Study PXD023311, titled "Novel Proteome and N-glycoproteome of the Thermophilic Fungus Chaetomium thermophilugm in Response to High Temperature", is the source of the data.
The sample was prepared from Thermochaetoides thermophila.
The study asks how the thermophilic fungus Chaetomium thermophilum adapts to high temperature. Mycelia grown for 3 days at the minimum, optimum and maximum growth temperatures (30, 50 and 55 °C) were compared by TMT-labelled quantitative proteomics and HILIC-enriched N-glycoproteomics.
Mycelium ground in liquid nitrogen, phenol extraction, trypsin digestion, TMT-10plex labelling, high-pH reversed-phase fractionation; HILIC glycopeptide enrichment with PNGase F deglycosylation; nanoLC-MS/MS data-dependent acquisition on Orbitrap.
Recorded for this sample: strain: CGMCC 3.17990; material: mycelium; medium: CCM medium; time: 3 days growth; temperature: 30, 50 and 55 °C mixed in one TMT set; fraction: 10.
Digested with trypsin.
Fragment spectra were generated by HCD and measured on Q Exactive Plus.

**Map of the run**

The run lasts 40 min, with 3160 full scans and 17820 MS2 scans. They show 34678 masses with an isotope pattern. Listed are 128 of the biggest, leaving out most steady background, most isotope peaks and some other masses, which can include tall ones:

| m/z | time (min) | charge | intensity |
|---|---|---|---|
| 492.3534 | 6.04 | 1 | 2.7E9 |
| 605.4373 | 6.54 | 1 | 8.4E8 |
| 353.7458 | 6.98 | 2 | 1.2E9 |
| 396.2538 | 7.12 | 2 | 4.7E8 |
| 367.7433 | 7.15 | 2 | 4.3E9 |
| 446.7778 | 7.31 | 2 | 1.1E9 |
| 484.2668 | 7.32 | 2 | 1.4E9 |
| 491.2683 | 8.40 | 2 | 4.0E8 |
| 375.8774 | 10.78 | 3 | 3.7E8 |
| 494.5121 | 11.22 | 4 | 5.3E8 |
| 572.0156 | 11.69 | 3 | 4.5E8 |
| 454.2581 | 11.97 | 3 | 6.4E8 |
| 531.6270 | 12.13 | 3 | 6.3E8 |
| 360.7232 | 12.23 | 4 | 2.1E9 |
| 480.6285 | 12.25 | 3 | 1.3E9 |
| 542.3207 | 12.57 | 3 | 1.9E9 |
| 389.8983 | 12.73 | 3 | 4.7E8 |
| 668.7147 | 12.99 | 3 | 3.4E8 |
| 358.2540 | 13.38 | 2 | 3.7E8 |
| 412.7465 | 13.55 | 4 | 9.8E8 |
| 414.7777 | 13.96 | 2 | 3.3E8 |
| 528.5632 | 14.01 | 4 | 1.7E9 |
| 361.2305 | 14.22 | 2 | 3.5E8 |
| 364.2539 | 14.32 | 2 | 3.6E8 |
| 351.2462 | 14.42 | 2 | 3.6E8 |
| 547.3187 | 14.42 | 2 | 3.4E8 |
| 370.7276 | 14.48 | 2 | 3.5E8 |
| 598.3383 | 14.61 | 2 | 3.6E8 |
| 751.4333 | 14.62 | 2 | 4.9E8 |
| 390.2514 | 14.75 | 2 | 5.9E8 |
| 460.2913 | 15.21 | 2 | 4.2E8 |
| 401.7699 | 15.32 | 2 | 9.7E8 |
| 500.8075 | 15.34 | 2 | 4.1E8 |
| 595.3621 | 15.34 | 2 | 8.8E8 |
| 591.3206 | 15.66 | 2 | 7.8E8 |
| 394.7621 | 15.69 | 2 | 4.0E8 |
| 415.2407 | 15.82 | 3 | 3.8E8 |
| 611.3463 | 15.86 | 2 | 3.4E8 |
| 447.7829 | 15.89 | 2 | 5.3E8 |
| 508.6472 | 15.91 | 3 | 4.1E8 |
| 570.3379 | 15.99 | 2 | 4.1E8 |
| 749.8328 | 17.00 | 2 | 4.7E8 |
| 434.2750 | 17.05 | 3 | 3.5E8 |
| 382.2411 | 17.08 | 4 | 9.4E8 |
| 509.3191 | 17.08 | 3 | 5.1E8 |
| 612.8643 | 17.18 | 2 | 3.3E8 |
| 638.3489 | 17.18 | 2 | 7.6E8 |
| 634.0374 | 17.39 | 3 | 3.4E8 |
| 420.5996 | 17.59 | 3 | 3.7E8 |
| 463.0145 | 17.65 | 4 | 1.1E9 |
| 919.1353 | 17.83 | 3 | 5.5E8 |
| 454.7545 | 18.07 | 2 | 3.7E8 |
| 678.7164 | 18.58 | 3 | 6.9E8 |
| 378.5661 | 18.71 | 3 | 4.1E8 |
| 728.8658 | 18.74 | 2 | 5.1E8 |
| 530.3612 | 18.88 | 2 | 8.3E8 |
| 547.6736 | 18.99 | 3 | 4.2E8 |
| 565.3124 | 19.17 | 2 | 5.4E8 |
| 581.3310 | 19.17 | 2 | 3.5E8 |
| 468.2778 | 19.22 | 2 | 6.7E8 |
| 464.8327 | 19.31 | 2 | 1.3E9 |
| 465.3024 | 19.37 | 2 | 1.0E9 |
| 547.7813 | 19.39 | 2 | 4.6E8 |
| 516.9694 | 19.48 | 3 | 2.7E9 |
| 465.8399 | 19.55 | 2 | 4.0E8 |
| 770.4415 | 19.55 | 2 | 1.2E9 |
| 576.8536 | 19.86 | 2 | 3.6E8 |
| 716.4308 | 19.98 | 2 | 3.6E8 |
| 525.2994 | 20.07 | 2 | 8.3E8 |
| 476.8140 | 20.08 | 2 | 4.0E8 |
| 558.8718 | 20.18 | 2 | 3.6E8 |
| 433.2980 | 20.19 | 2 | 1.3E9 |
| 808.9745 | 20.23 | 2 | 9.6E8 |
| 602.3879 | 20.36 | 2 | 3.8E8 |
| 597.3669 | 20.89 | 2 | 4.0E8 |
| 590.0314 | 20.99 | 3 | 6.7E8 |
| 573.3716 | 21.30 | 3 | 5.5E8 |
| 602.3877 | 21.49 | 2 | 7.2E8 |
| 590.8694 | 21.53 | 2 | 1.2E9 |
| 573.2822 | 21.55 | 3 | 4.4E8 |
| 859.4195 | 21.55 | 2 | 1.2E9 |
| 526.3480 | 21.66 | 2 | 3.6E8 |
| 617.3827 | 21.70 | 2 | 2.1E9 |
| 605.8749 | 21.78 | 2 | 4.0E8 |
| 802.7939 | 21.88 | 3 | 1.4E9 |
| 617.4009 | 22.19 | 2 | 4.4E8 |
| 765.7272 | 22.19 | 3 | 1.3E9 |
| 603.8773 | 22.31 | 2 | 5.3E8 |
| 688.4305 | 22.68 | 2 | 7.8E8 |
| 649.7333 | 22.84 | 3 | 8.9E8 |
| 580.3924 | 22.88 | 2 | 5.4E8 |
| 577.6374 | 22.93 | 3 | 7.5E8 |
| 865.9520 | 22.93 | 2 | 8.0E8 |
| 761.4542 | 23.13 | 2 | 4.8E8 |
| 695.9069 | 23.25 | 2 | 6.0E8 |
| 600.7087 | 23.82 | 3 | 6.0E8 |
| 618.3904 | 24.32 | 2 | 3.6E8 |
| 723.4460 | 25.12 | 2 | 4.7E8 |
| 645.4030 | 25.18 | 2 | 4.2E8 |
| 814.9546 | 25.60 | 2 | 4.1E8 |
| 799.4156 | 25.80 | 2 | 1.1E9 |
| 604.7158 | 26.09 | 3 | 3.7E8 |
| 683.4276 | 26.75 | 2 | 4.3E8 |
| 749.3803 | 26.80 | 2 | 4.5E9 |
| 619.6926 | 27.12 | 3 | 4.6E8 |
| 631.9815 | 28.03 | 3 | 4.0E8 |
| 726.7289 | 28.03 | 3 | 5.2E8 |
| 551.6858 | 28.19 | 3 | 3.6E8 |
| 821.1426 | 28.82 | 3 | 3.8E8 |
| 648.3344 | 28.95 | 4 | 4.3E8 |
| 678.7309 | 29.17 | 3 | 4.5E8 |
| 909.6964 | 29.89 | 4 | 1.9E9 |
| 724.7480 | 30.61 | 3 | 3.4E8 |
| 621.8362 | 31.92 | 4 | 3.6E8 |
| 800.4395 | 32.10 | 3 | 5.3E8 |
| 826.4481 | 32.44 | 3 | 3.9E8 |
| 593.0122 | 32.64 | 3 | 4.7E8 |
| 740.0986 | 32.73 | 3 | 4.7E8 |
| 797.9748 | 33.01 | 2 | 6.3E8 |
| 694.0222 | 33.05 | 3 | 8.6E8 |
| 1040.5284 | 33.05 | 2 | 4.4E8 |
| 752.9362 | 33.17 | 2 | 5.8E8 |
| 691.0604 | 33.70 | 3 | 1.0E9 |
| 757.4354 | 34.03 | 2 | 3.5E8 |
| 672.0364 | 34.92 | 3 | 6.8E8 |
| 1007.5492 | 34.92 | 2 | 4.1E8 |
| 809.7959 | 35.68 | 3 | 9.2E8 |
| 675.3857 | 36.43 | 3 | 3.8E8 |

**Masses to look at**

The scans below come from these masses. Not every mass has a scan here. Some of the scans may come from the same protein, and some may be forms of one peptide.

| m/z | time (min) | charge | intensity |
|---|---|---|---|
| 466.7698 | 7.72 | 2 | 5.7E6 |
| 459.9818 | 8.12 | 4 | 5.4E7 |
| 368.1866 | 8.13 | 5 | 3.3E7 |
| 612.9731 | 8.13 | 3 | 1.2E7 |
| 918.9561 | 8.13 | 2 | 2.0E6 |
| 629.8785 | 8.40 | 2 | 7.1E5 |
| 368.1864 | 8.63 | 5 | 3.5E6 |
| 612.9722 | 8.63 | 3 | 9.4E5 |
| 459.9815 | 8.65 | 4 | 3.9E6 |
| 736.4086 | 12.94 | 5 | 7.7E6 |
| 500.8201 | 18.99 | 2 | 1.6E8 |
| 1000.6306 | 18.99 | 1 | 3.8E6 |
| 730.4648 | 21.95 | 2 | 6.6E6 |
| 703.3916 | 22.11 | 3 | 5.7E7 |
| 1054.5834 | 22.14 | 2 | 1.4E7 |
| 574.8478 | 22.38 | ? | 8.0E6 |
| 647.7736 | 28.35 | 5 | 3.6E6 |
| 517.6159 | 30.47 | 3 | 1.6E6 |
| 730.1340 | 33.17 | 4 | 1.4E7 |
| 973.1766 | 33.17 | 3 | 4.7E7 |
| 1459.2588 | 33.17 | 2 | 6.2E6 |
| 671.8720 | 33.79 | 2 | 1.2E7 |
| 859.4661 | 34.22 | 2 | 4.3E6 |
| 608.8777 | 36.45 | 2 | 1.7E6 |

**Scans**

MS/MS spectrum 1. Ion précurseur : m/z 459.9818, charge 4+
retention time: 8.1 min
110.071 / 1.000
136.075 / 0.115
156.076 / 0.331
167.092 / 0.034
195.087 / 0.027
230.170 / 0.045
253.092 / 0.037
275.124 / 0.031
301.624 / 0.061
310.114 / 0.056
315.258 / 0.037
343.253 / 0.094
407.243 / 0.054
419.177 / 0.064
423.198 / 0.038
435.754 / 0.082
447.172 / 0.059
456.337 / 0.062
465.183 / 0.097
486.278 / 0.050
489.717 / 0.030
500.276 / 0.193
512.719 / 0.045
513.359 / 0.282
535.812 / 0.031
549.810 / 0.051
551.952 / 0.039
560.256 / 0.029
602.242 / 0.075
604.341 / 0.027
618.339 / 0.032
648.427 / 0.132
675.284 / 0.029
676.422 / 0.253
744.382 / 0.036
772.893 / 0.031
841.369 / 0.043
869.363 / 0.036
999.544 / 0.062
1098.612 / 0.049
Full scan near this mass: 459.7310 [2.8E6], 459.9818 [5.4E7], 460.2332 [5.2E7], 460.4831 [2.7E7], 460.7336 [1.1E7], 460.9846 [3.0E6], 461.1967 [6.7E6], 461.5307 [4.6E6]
Possible peptides:
1. (tmt)-LIGYHGEVHHDGHH	99%
Source protein: ATP synthase-like protein (CTHT_0058350, G0SCT4, Chaetomium thermophilum)
Fragment ions: immonium H = 110.071 | y1 = 156.076 | b3 = 513.359 | b4 = 676.422 | b7^2+ = 500.276 | a4 = 648.427 | immonium Y = 136.075 | y4 = 465.183 | b1 = 343.253 | b6^2+ = 435.754 | y5 = 602.242 | b2 = 456.337 | b7 = 999.544 | y5^2+ = 301.624 | y4-H2O = 447.172 | internal-HDG = 310.114 | b5^2+ = 407.243 | b8^2+ = 549.810 | b8 = 1098.612 | tag ion = 230.170 | y9^2+ = 512.719 | internal-HGEV = 423.198 | a1 = 315.258 | internal-HD = 253.092 | b11^2+ = 744.382 | internal-HG-CO = 167.092 | b9^2+ = 618.339 | y2-H2O = 275.124 | b12^2+ = 772.893 | internal-HG = 195.087

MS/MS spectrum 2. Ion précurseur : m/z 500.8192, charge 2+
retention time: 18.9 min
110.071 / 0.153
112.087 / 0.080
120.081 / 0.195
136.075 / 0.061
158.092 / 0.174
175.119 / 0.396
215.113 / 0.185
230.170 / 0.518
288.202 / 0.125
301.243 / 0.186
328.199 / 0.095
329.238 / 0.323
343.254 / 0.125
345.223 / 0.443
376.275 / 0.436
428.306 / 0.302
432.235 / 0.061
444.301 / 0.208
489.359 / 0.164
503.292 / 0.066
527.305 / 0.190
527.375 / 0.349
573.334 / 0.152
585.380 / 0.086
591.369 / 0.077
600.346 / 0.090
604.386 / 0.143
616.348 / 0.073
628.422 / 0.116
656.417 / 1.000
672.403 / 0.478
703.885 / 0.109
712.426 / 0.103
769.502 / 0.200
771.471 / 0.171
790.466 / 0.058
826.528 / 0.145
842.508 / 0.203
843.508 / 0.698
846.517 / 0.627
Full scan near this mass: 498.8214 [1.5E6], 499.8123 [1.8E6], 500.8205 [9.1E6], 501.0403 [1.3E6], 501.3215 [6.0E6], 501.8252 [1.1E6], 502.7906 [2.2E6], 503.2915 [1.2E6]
Possible peptides:
1. (tmt)-VVVELGR	99%
Source protein: ATP synthase-like protein (CTHT_0058350, G0SCT4, Chaetomium thermophilum)
Fragment ions: b4 = 656.417 | tag ion = 230.170 | y6 = 672.403 | y3 = 345.223 | y1 = 175.119 | b3 = 527.375 | b1 = 329.238 | b2 = 428.306 | b5 = 769.502 | a1 = 301.243 | y2-NH3 = 215.113 | y1-NH3 = 158.092 | y5 = 573.334 | b6 = 826.528 | a4 = 628.422 | y3-NH3 = 328.199 | immonium R-NH3 = 112.087

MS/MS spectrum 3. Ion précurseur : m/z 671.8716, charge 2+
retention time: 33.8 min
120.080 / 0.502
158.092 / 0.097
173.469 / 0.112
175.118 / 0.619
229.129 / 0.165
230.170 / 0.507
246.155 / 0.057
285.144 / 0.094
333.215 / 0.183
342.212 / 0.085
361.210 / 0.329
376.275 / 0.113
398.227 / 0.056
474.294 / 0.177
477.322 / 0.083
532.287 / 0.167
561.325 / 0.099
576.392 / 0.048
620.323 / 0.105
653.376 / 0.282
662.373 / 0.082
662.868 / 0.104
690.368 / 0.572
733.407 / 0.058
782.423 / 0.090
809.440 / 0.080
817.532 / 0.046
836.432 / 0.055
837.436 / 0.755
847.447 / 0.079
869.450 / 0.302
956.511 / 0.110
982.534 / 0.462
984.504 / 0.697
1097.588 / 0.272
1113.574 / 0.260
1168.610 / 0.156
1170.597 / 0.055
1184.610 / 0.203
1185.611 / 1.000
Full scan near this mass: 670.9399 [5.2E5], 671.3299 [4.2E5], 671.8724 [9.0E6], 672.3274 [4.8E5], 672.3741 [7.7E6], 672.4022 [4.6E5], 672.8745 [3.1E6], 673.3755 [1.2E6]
Possible peptides:
1. (tmt)-MLSEFFLAR	99%
Source protein: UNC-45/Cro1/She4 central domain-containing protein (CTHT_0004450, G0RXV7, Chaetomium thermophilum)
Fragment ions: b5 = 837.436 | b6 = 984.504 | y1 = 175.118 | b4 = 690.368 | tag ion = 230.170 | immonium F = 120.080 | y8 = 982.534 | b1 = 361.210 | y7 = 869.450 | y5 = 653.376 | b7 = 1097.588 | a1 = 333.215 | b2 = 474.294 | y2-NH3 = 229.129 | a6 = 956.511 | precursor-H2O^2+ = 662.868 | b3 = 561.325 | y1-NH3 = 158.092 | y6 = 782.423 | y3-NH3 = 342.212 | a4 = 662.373 | a5 = 809.440 | y2 = 246.155

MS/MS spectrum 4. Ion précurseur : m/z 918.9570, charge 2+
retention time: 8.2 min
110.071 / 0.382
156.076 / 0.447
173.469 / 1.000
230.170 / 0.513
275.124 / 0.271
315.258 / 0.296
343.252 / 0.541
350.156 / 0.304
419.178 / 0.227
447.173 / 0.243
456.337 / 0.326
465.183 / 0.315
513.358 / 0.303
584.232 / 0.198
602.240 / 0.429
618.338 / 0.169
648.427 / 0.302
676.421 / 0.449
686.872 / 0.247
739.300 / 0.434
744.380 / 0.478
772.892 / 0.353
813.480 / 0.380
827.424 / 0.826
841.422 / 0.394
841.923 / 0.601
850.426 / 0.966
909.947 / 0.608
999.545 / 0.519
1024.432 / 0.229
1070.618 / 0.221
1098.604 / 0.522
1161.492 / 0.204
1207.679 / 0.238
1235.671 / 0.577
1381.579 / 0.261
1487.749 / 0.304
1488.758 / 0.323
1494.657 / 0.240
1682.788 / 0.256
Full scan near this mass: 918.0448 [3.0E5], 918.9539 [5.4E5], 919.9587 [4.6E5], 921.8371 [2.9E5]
Same neutral mass as scan 1, at another charge and at about the same time. The peaks in common include scan 1's b7, b8, b9^2+, b11^2+, b12^2+, y1, y4 and y5.
Possible peptides:
1. (tmt)-LIGYHGEVHHDGHH	99%
Source protein: ATP synthase-like protein (CTHT_0058350, G0SCT4, Chaetomium thermophilum)
Fragment ions: precursor-H2O^2+ = 909.947 | b13^2+ isotope = 841.923 | b9 = 1235.671 | b1 = 343.252 | b8 = 1098.604 | b7 = 999.545 | tag ion = 230.170 | b11^2+ = 744.380 | b4 = 676.421 | y1 = 156.076 | y6 = 739.300 | y5 = 602.240 | b13^2+ = 841.422 | immonium H = 110.071 | b5 = 813.480 | b12^2+ = 772.892 | b2 = 456.337 | b11 isotope = 1488.758 | y4 = 465.183 | y3 = 350.156 | b11 = 1487.749 | b3 = 513.358 | a4 = 648.427 | a1 = 315.258 | y2-H2O = 275.124 | y12 = 1381.579 | b10^2+ = 686.872 | y4-H2O = 447.173 | y13 = 1494.657 | a9 = 1207.679 | y9 = 1024.432 | a8 = 1070.618 | y10 = 1161.492 | y5-H2O = 584.232 | b9^2+ = 618.338

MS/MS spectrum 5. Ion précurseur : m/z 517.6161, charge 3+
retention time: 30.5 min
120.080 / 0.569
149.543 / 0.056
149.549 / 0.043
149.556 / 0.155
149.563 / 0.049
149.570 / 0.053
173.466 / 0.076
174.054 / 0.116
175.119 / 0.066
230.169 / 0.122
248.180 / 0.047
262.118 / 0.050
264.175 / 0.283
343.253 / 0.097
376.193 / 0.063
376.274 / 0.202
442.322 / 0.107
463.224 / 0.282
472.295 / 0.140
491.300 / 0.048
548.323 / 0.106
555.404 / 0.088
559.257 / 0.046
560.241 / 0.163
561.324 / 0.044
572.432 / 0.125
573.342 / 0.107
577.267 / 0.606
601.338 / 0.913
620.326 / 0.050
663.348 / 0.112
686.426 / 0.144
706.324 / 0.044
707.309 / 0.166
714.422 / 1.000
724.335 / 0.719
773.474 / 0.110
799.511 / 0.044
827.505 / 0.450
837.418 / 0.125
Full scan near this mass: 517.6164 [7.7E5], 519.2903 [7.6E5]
Possible peptides:
1. (tmt)-IEELLFNSNSR	99%
Source protein: UNC-45/Cro1/She4 central domain-containing protein (CTHT_0004450, G0RXV7, Chaetomium thermophilum)
Fragment ions: b4 = 714.422 | b3 = 601.338 | y6 = 724.335 | y5 = 577.267 | immonium F = 120.080 | b5 = 827.505 | y4 = 463.224 | y6-NH3 = 707.309 | y5-NH3 = 560.241 | a4 = 686.426 | b2 = 472.295 | y7 = 837.418 | tag ion = 230.169 | a3 = 573.342 | b1 = 343.253 | y1 = 175.119 | y3 = 376.193 | internal-FN = 262.118 | y5-H2O = 559.257 | a5 = 799.511 | y6-H2O = 706.324

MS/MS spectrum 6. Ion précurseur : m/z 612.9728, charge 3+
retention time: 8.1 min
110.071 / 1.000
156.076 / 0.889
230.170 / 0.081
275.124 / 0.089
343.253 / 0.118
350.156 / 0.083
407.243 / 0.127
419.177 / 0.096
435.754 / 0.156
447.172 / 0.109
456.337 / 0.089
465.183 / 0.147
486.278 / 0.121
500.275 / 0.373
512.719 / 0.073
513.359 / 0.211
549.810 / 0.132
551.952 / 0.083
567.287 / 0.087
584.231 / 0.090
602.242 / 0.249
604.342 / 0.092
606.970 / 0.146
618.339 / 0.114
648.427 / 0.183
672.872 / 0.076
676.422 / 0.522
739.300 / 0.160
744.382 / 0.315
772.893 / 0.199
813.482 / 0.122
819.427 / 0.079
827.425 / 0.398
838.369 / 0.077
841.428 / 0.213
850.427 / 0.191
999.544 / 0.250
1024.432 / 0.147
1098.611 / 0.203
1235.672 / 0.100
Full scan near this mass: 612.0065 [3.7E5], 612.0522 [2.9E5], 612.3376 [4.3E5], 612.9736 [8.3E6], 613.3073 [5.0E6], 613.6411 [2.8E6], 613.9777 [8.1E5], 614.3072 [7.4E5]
Same neutral mass as scan 1, in a different charge state and at about the same time. Shared peaks include scan 1's b8^2+, b9^2+, b11^2+, b12^2+, y1, y4, y5 and y9^2+.
Possible peptides:
1. (tmt)-LIGYHGEVHHDGHH	99%
Source protein: ATP synthase-like protein (CTHT_0058350, G0SCT4, Chaetomium thermophilum)
Fragment ions: immonium H = 110.071 | y1 = 156.076 | b4 = 676.422 | b7^2+ = 500.275 | b11^2+ = 744.382 | b7 = 999.544 | y5 = 602.242 | b13^2+ = 841.428 | b3 = 513.359 | b8 = 1098.611 | b12^2+ = 772.893 | a4 = 648.427 | y6 = 739.300 | b6^2+ = 435.754 | y4 = 465.183 | y9 = 1024.432 | precursor-H2O^3+ = 606.970 | b8^2+ = 549.810 | b5^2+ = 407.243 | b5 = 813.482 | b1 = 343.253 | b9^2+ = 618.339 | y4-H2O = 447.172 | b9 = 1235.672 | y5-H2O = 584.231 | y2-H2O = 275.124 | b2 = 456.337 | y3 = 350.156 | tag ion = 230.170 | y7 = 838.369 | y9^2+ = 512.719

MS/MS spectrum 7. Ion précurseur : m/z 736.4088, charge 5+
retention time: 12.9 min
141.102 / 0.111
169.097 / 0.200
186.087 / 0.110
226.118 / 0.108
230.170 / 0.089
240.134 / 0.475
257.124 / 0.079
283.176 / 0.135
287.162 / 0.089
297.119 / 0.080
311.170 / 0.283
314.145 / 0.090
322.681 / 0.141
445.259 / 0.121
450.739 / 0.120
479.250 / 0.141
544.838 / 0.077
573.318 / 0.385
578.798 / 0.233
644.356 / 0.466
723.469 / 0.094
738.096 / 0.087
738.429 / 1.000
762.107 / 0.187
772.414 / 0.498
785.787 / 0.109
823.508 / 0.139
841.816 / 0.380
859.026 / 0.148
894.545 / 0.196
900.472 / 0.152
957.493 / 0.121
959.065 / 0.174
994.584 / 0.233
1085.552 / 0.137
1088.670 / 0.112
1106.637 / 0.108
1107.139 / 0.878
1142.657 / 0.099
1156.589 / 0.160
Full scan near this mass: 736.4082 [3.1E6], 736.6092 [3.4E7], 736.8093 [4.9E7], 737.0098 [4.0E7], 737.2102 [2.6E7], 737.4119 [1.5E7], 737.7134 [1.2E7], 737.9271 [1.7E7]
Possible peptides: no reliable match

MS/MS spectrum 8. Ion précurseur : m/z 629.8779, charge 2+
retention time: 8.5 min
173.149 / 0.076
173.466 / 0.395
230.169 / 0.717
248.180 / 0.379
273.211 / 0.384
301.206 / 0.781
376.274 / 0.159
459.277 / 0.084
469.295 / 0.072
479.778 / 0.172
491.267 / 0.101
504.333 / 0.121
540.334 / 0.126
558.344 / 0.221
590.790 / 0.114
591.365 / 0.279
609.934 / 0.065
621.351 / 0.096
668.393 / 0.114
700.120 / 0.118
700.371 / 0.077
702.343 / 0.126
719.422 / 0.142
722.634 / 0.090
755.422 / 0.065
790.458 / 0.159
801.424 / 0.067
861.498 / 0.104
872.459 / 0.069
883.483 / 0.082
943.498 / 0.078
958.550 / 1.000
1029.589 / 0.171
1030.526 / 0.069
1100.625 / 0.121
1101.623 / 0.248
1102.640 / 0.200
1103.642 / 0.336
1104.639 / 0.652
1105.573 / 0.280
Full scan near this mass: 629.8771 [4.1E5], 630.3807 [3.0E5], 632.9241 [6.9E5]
Possible peptides:
1. (tmt)-APAAQSGAK(tmt)	99%
Source protein: 40S ribosomal protein S25 (CTHT_0015340, G0S1Y9, Chaetomium thermophilum)
Fragment ions: y8 = 958.550 | b1 = 301.206 | tag ion = 230.169 | a1 = 273.211 | y4 = 591.365 | y8^2+ = 479.778 | y6 = 790.458 | y1 = 376.274 | y5 = 719.422 | b4 = 540.334 | y3 = 504.333 | b5 = 668.393 | y7 = 861.498 | b8 = 883.483 | b3 = 469.295 | b6 = 755.422
Likely co-fragmented peptide: (tmt)-SAAVPNASGTR (2+, m/z 630.35): b3 = 459.277 | b4 = 558.344 | y8 = 801.424 | y9 = 872.459 | y10 = 943.498

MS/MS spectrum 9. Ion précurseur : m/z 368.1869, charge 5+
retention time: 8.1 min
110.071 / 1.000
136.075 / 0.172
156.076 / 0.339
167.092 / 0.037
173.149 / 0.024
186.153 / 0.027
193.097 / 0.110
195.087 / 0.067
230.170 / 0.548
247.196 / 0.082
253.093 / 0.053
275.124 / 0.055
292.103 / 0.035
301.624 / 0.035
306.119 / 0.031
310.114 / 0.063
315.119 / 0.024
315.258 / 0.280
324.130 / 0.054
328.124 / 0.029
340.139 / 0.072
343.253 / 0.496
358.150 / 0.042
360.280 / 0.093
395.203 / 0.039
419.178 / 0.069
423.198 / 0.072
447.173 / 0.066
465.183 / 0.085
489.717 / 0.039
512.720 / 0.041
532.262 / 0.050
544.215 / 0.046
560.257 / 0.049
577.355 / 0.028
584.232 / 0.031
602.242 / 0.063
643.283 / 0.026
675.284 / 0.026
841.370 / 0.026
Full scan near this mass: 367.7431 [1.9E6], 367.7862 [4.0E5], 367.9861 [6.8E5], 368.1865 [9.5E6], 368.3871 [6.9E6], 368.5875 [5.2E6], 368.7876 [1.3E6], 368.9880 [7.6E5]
Same neutral mass as scan 1, at another charge and at about the same time. Recurring here: scan 1's b1, y1, y4, y5, y5^2+ and y9^2+.
Possible peptides:
1. (tmt)-LIGYHGEVHHDGHH	90%
Source protein: ATP synthase-like protein (CTHT_0058350, G0SCT4, Chaetomium thermophilum)
Fragment ions: immonium H = 110.071 | tag ion = 230.170 | b1 = 343.253 | y1 = 156.076 | a1 = 315.258 | immonium Y = 136.075 | y4 = 465.183 | internal-HGEV = 423.198 | internal-HG = 195.087 | y4-H2O = 447.173 | internal-HDG = 310.114 | y5 = 602.242 | y2-H2O = 275.124 | internal-HGE = 324.130 | internal-HD = 253.093 | internal-GYH = 358.150 | y9^2+ = 512.720 | internal-HG-CO = 167.092 | y5^2+ = 301.624 | internal-HGE-H2O = 306.119 | y5-H2O = 584.232

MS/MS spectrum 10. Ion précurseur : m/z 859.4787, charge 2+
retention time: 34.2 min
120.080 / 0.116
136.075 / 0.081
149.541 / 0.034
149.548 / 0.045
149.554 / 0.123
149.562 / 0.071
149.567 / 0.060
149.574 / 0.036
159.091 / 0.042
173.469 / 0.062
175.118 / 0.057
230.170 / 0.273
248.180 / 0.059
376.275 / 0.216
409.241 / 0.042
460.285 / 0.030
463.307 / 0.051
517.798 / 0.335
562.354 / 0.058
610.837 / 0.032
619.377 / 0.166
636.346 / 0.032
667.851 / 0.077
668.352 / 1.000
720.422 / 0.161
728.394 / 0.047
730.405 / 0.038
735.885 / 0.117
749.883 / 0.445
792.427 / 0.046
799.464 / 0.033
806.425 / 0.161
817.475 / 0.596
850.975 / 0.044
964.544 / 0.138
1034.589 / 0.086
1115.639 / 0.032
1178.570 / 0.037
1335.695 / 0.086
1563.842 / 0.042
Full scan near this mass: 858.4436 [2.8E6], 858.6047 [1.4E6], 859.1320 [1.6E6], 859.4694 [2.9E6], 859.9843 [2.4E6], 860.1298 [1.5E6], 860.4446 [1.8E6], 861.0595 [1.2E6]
Possible peptides:
1. (tmt)-FQQGLLQALWER	60%
Source protein: Oxidoreductase-like protein (CTHT_0019130, G0S300, Chaetomium thermophilum), if the peptide is right
Fragment ions: tag ion = 230.170 | immonium F = 120.080 | y1 = 175.118 | precursor-NH3^2+ = 850.975 | immonium W = 159.091 | b8 = 1115.639

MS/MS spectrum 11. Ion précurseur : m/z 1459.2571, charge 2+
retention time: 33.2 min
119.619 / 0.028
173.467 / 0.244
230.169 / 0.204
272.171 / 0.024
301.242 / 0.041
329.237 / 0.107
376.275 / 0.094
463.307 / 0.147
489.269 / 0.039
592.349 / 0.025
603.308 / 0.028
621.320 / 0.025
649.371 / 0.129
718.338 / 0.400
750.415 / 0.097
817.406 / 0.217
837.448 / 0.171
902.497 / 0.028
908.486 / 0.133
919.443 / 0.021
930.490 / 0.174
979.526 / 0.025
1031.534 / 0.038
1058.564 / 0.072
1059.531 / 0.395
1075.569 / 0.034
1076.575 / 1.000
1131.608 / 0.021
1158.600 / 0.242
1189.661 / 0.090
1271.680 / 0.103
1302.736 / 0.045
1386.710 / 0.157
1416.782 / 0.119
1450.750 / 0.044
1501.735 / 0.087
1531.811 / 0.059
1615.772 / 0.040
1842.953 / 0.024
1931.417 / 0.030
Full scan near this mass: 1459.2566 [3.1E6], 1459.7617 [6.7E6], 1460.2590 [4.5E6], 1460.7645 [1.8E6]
Possible peptides:
1. (tmt)-VC(cam)NDVLEVLDN(deam)NLIPAASTGESK(tmt)	99%
Source protein: 14-3-3 domain-containing protein (CTHT_0054160, G0SBN0, Chaetomium thermophilum)
Fragment ions: y9 = 1076.575 | b4 = 718.338 | b7 = 1059.531 | b8 = 1158.600 | b5 = 817.406 | tag ion = 230.169 | b6 = 930.490 | y6 = 837.448 | b10 = 1386.710 | y2 = 463.307 | y7 = 908.486 | y4 = 649.371 | y12 = 1416.782 | b1 = 329.237 | b9 = 1271.680 | y5 = 750.415 | y1 = 376.275 | y10 = 1189.661 | b11 = 1501.735 | y9-H2O = 1058.564 | y13 = 1531.811 | y11 = 1302.736 | precursor-NH3^2+ = 1450.750 | a1 = 301.242 | b12 = 1615.772 | b2 = 489.269 | a7 = 1031.534 | b3 = 603.308 | a6 = 902.497 | y8 = 979.526 | y3 = 592.349

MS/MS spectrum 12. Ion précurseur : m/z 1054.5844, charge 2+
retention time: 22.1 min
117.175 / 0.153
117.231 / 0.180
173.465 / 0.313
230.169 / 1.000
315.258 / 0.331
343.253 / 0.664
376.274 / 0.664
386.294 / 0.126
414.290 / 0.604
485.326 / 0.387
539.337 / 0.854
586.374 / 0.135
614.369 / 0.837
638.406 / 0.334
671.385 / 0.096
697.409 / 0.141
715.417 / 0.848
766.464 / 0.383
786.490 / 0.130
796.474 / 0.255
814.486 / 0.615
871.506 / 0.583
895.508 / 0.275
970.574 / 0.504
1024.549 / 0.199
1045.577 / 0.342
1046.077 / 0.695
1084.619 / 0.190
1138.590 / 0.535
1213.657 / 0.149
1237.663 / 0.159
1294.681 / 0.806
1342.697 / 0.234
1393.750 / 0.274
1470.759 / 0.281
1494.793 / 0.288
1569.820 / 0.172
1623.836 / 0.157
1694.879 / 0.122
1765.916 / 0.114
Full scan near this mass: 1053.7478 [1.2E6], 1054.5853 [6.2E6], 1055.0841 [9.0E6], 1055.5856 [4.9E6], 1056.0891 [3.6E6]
Possible peptides:
1. (tmt)-LAAETVGVNEEQVYK(tmt)	99%
Source protein: Thioredoxin-like fold domain-containing protein (CTHT_0055090, G0SBX0, Chaetomium thermophilum)
Fragment ions: tag ion = 230.169 | y2 = 539.337 | b5 = 715.417 | b4 = 614.369 | y9 = 1294.681 | precursor-NH3^2+ = 1046.077 | y1 = 376.274 | b1 = 343.253 | b6 = 814.486 | b2 = 414.290 | b7 = 871.506 | y7 = 1138.590 | b8 = 970.574 | b3 = 485.326 | y4 = 766.464 | precursor-H2O^2+ = 1045.577 | y3 = 638.406 | a1 = 315.258 | y11 = 1494.793 | b12 = 1470.759 | y5 = 895.508 | y10 = 1393.750 | b6-H2O = 796.474 | b11 = 1342.697 | y6 = 1024.549 | b9 = 1084.619 | b13 = 1569.820 | y8 = 1237.663 | y12 = 1623.836 | b10 = 1213.657 | b5-H2O = 697.409 | a4 = 586.374 | a6 = 786.490 | a2 = 386.294 | y13 = 1694.879 | y14 = 1765.916

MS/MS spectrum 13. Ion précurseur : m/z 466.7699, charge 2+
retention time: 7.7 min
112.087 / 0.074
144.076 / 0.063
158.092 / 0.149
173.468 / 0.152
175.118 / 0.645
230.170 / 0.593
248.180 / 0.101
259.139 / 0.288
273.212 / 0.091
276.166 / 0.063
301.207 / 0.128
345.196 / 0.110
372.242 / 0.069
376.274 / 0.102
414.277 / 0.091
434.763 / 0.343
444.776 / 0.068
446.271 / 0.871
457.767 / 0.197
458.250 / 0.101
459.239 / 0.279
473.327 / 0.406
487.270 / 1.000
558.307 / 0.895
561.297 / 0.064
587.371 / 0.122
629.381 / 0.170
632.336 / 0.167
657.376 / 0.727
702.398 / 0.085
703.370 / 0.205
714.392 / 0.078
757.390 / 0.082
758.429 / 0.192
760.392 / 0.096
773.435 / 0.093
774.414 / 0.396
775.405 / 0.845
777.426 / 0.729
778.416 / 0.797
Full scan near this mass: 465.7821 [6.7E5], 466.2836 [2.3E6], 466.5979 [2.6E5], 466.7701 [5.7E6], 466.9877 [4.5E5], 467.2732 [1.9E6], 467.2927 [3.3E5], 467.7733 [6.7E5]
Possible peptides:
1. (tmt)-AADAVTR	99%
Source protein: Uncharacterized protein (CTHT_0022800, G0S4H1, Chaetomium thermophilum)
Fragment ions: b3 = 487.270 | b4 = 558.307 | y4 = 446.271 | b5 = 657.376 | y1 = 175.118 | tag ion = 230.170 | y2-NH3 = 259.139 | precursor-H2O^2+ = 457.767 | b6 = 758.429 | a5 = 629.381 | y6 = 632.336 | y1-NH3 = 158.092 | b1 = 301.207 | a1 = 273.212 | immonium R-NH3 = 112.087 | b2 = 372.242 | y5 = 561.297 | y2 = 276.166

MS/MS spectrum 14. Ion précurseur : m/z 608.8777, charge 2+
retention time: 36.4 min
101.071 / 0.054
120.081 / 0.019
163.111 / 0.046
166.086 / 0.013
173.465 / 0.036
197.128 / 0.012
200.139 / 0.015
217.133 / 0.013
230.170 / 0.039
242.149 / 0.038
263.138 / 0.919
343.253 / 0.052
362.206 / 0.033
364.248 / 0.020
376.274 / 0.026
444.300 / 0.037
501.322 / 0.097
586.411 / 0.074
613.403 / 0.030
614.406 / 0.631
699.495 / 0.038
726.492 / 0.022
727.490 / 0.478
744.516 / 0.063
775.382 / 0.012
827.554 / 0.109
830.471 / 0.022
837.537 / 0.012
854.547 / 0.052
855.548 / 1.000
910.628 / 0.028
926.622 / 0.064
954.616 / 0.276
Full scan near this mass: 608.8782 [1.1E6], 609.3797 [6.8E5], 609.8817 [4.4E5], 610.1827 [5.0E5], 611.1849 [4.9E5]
Possible peptides:
1. (tmt)-LTGLIQVPF	99%
Source protein: Saccharopine dehydrogenase NADP binding domain-containing protein (CTHT_0026100, G0S6A9, Chaetomium thermophilum)
Fragment ions: b6 = 855.548 | y2 = 263.138 | b4 = 614.406 | b5 = 727.490 | b7 = 954.616 | a6 = 827.554 | b3 = 501.322 | a4 = 586.411 | a7 = 926.622 | immonium Q = 101.071 | b1 = 343.253 | tag ion = 230.170 | internal-IQ = 242.149 | a5 = 699.495 | b2 = 444.300 | y3 = 362.206 | immonium F = 120.081 | y1 = 166.086 | internal-VP = 197.128 | b6-H2O = 837.537

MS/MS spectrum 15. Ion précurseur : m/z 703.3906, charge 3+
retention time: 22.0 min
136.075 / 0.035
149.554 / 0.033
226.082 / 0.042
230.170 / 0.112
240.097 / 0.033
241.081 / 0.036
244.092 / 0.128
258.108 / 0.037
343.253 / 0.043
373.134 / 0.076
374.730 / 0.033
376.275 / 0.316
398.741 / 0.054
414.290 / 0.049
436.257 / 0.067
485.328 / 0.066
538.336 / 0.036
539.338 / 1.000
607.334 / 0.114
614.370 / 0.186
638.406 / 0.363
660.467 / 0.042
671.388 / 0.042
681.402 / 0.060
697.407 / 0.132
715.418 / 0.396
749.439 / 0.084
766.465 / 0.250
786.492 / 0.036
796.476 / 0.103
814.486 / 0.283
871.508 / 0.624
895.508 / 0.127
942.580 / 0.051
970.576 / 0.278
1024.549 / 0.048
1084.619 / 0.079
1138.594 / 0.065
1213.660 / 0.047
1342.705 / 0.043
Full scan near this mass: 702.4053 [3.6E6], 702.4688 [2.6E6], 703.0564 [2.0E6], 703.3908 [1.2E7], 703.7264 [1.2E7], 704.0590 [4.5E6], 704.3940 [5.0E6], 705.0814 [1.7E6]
The same neutral mass as scan 12, in a different charge state and at about the same time. Recurring here: that scan's b11, y1, y2, y3, y4, y5, y6 and y7.
Possible peptides:
1. (tmt)-LAAETVGVNEEQVYK(tmt)	99%
Source protein: Thioredoxin-like fold domain-containing protein (CTHT_0055090, G0SBX0, Chaetomium thermophilum)
Fragment ions: y2 = 539.338 | b7 = 871.508 | b5 = 715.418 | y3 = 638.406 | y1 = 376.275 | b6 = 814.486 | b8 = 970.576 | y4 = 766.465 | b4 = 614.370 | b5-H2O = 697.407 | internal-NE = 244.092 | y5 = 895.508 | tag ion = 230.170 | b6-H2O = 796.476 | y4-NH3 = 749.439 | b9 = 1084.619 | internal-NEE = 373.134 | b3 = 485.328 | y7 = 1138.594 | a8 = 942.580 | b2 = 414.290 | y6 = 1024.549 | b10 = 1213.660 | b1 = 343.253 | b11 = 1342.705 | internal-NE-H2O = 226.082 | internal-EQ = 258.108 | a6 = 786.492 | immonium Y = 136.075 | internal-EQ-H2O = 240.097

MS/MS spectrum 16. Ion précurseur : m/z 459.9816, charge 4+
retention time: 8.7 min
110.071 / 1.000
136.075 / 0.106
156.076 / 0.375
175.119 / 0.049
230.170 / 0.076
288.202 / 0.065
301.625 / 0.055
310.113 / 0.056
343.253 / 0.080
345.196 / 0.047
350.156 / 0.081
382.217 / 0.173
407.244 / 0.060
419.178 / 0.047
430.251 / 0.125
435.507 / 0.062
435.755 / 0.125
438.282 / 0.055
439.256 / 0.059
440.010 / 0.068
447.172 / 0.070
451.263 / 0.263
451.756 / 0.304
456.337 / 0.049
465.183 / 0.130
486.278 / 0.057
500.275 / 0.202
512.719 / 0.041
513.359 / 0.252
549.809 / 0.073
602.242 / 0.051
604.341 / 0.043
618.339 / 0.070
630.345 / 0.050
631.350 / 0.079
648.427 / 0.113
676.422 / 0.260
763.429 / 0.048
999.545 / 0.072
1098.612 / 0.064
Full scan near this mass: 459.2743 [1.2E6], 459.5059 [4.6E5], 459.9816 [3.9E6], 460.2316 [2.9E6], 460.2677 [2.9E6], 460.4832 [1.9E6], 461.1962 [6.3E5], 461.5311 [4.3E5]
The same neutral mass as scan 6, in a different charge state. The peaks in common include scan 6's b8, b8^2+, b9^2+, y1, y3, y4, y5 and y9^2+.
Possible peptides:
1. (tmt)-LIGYHGEVHHDGHH	99%
Source protein: ATP synthase-like protein (CTHT_0058350, G0SCT4, Chaetomium thermophilum)
Fragment ions: immonium H = 110.071 | y1 = 156.076 | b4 = 676.422 | b3 = 513.359 | b7^2+ = 500.275 | y4 = 465.183 | b6^2+ = 435.755 | a4 = 648.427 | immonium Y = 136.075 | y3 = 350.156 | b1 = 343.253 | tag ion = 230.170 | b8^2+ = 549.809 | b7 = 999.545 | b9^2+ = 618.339 | y4-H2O = 447.172 | b8 = 1098.612 | b5^2+ = 407.244 | internal-HDG = 310.113 | y5^2+ = 301.625 | y5 = 602.242 | b2 = 456.337 | y9^2+ = 512.719

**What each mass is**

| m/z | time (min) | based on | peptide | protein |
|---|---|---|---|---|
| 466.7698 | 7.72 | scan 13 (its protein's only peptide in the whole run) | (tmt)-AADAVTR | Uncharacterized protein (G0S4H1) (rests on one peptide) |
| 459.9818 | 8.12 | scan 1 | (tmt)-LIGYHGEVHHDGHH | ATP synthase-like protein (G0SCT4) |
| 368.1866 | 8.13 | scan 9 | (tmt)-LIGYHGEVHHDGHH | ATP synthase-like protein (G0SCT4) |
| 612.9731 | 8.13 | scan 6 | (tmt)-LIGYHGEVHHDGHH | ATP synthase-like protein (G0SCT4) |
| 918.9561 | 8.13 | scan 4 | (tmt)-LIGYHGEVHHDGHH | ATP synthase-like protein (G0SCT4) |
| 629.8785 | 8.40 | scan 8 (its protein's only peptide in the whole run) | (tmt)-APAAQSGAK(tmt) | 40S ribosomal protein S25 (G0S1Y9) (rests on one peptide) |
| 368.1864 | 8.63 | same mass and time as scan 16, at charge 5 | (tmt)-LIGYHGEVHHDGHH | ATP synthase-like protein (G0SCT4) |
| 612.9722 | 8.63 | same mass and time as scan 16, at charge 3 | (tmt)-LIGYHGEVHHDGHH | ATP synthase-like protein (G0SCT4) |
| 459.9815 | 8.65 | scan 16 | (tmt)-LIGYHGEVHHDGHH | ATP synthase-like protein (G0SCT4) |
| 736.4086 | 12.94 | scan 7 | unlabelled | - |
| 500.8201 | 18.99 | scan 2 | (tmt)-VVVELGR | ATP synthase-like protein (G0SCT4) |
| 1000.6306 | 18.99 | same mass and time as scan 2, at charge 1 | (tmt)-VVVELGR | ATP synthase-like protein (G0SCT4) |
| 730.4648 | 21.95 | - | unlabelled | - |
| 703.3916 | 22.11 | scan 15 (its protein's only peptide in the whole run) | (tmt)-LAAETVGVNEEQVYK(tmt) | Thioredoxin-like fold domain-containing protein (G0SBX0) (rests on one peptide) |
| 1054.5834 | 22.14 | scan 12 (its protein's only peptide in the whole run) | (tmt)-LAAETVGVNEEQVYK(tmt) | Thioredoxin-like fold domain-containing protein (G0SBX0) (rests on one peptide) |
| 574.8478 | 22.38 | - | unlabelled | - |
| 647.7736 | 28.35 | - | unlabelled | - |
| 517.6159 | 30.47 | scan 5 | (tmt)-IEELLFNSNSR | UNC-45/Cro1/She4 central domain-containing protein (G0RXV7) |
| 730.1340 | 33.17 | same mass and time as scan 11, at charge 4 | (tmt)-VC(cam)NDVLEVLDN(deam)NLIPAASTGESK(tmt) | 14-3-3 domain-containing protein (G0SBN0) |
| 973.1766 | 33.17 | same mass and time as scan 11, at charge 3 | (tmt)-VC(cam)NDVLEVLDN(deam)NLIPAASTGESK(tmt) | 14-3-3 domain-containing protein (G0SBN0) |
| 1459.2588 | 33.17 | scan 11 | (tmt)-VC(cam)NDVLEVLDN(deam)NLIPAASTGESK(tmt) | 14-3-3 domain-containing protein (G0SBN0) |
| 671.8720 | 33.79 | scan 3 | (tmt)-MLSEFFLAR | UNC-45/Cro1/She4 central domain-containing protein (G0RXV7) |
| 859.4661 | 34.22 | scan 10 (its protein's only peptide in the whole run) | (tmt)-FQQGLLQALWER (uncertain) | Oxidoreductase-like protein (G0S300), if the peptide is right (rests on one peptide) |
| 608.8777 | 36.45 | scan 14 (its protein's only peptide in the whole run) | (tmt)-LTGLIQVPF | Saccharopine dehydrogenase NADP binding domain-containing protein (G0S6A9) (rests on one peptide) |

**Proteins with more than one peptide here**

- Scans 1, 2, 4, 6, 9 and 16: 2 peptides of ATP synthase-like protein (CTHT_0058350, G0SCT4, Chaetomium thermophilum). These scans cover residues 108-114 and 189-202 of its 202 residues.
- Scans 3 and 5: 2 peptides of UNC-45/Cro1/She4 central domain-containing protein (CTHT_0004450, G0RXV7, Chaetomium thermophilum). These scans cover residues 106-114 and 542-552 of its 709 residues.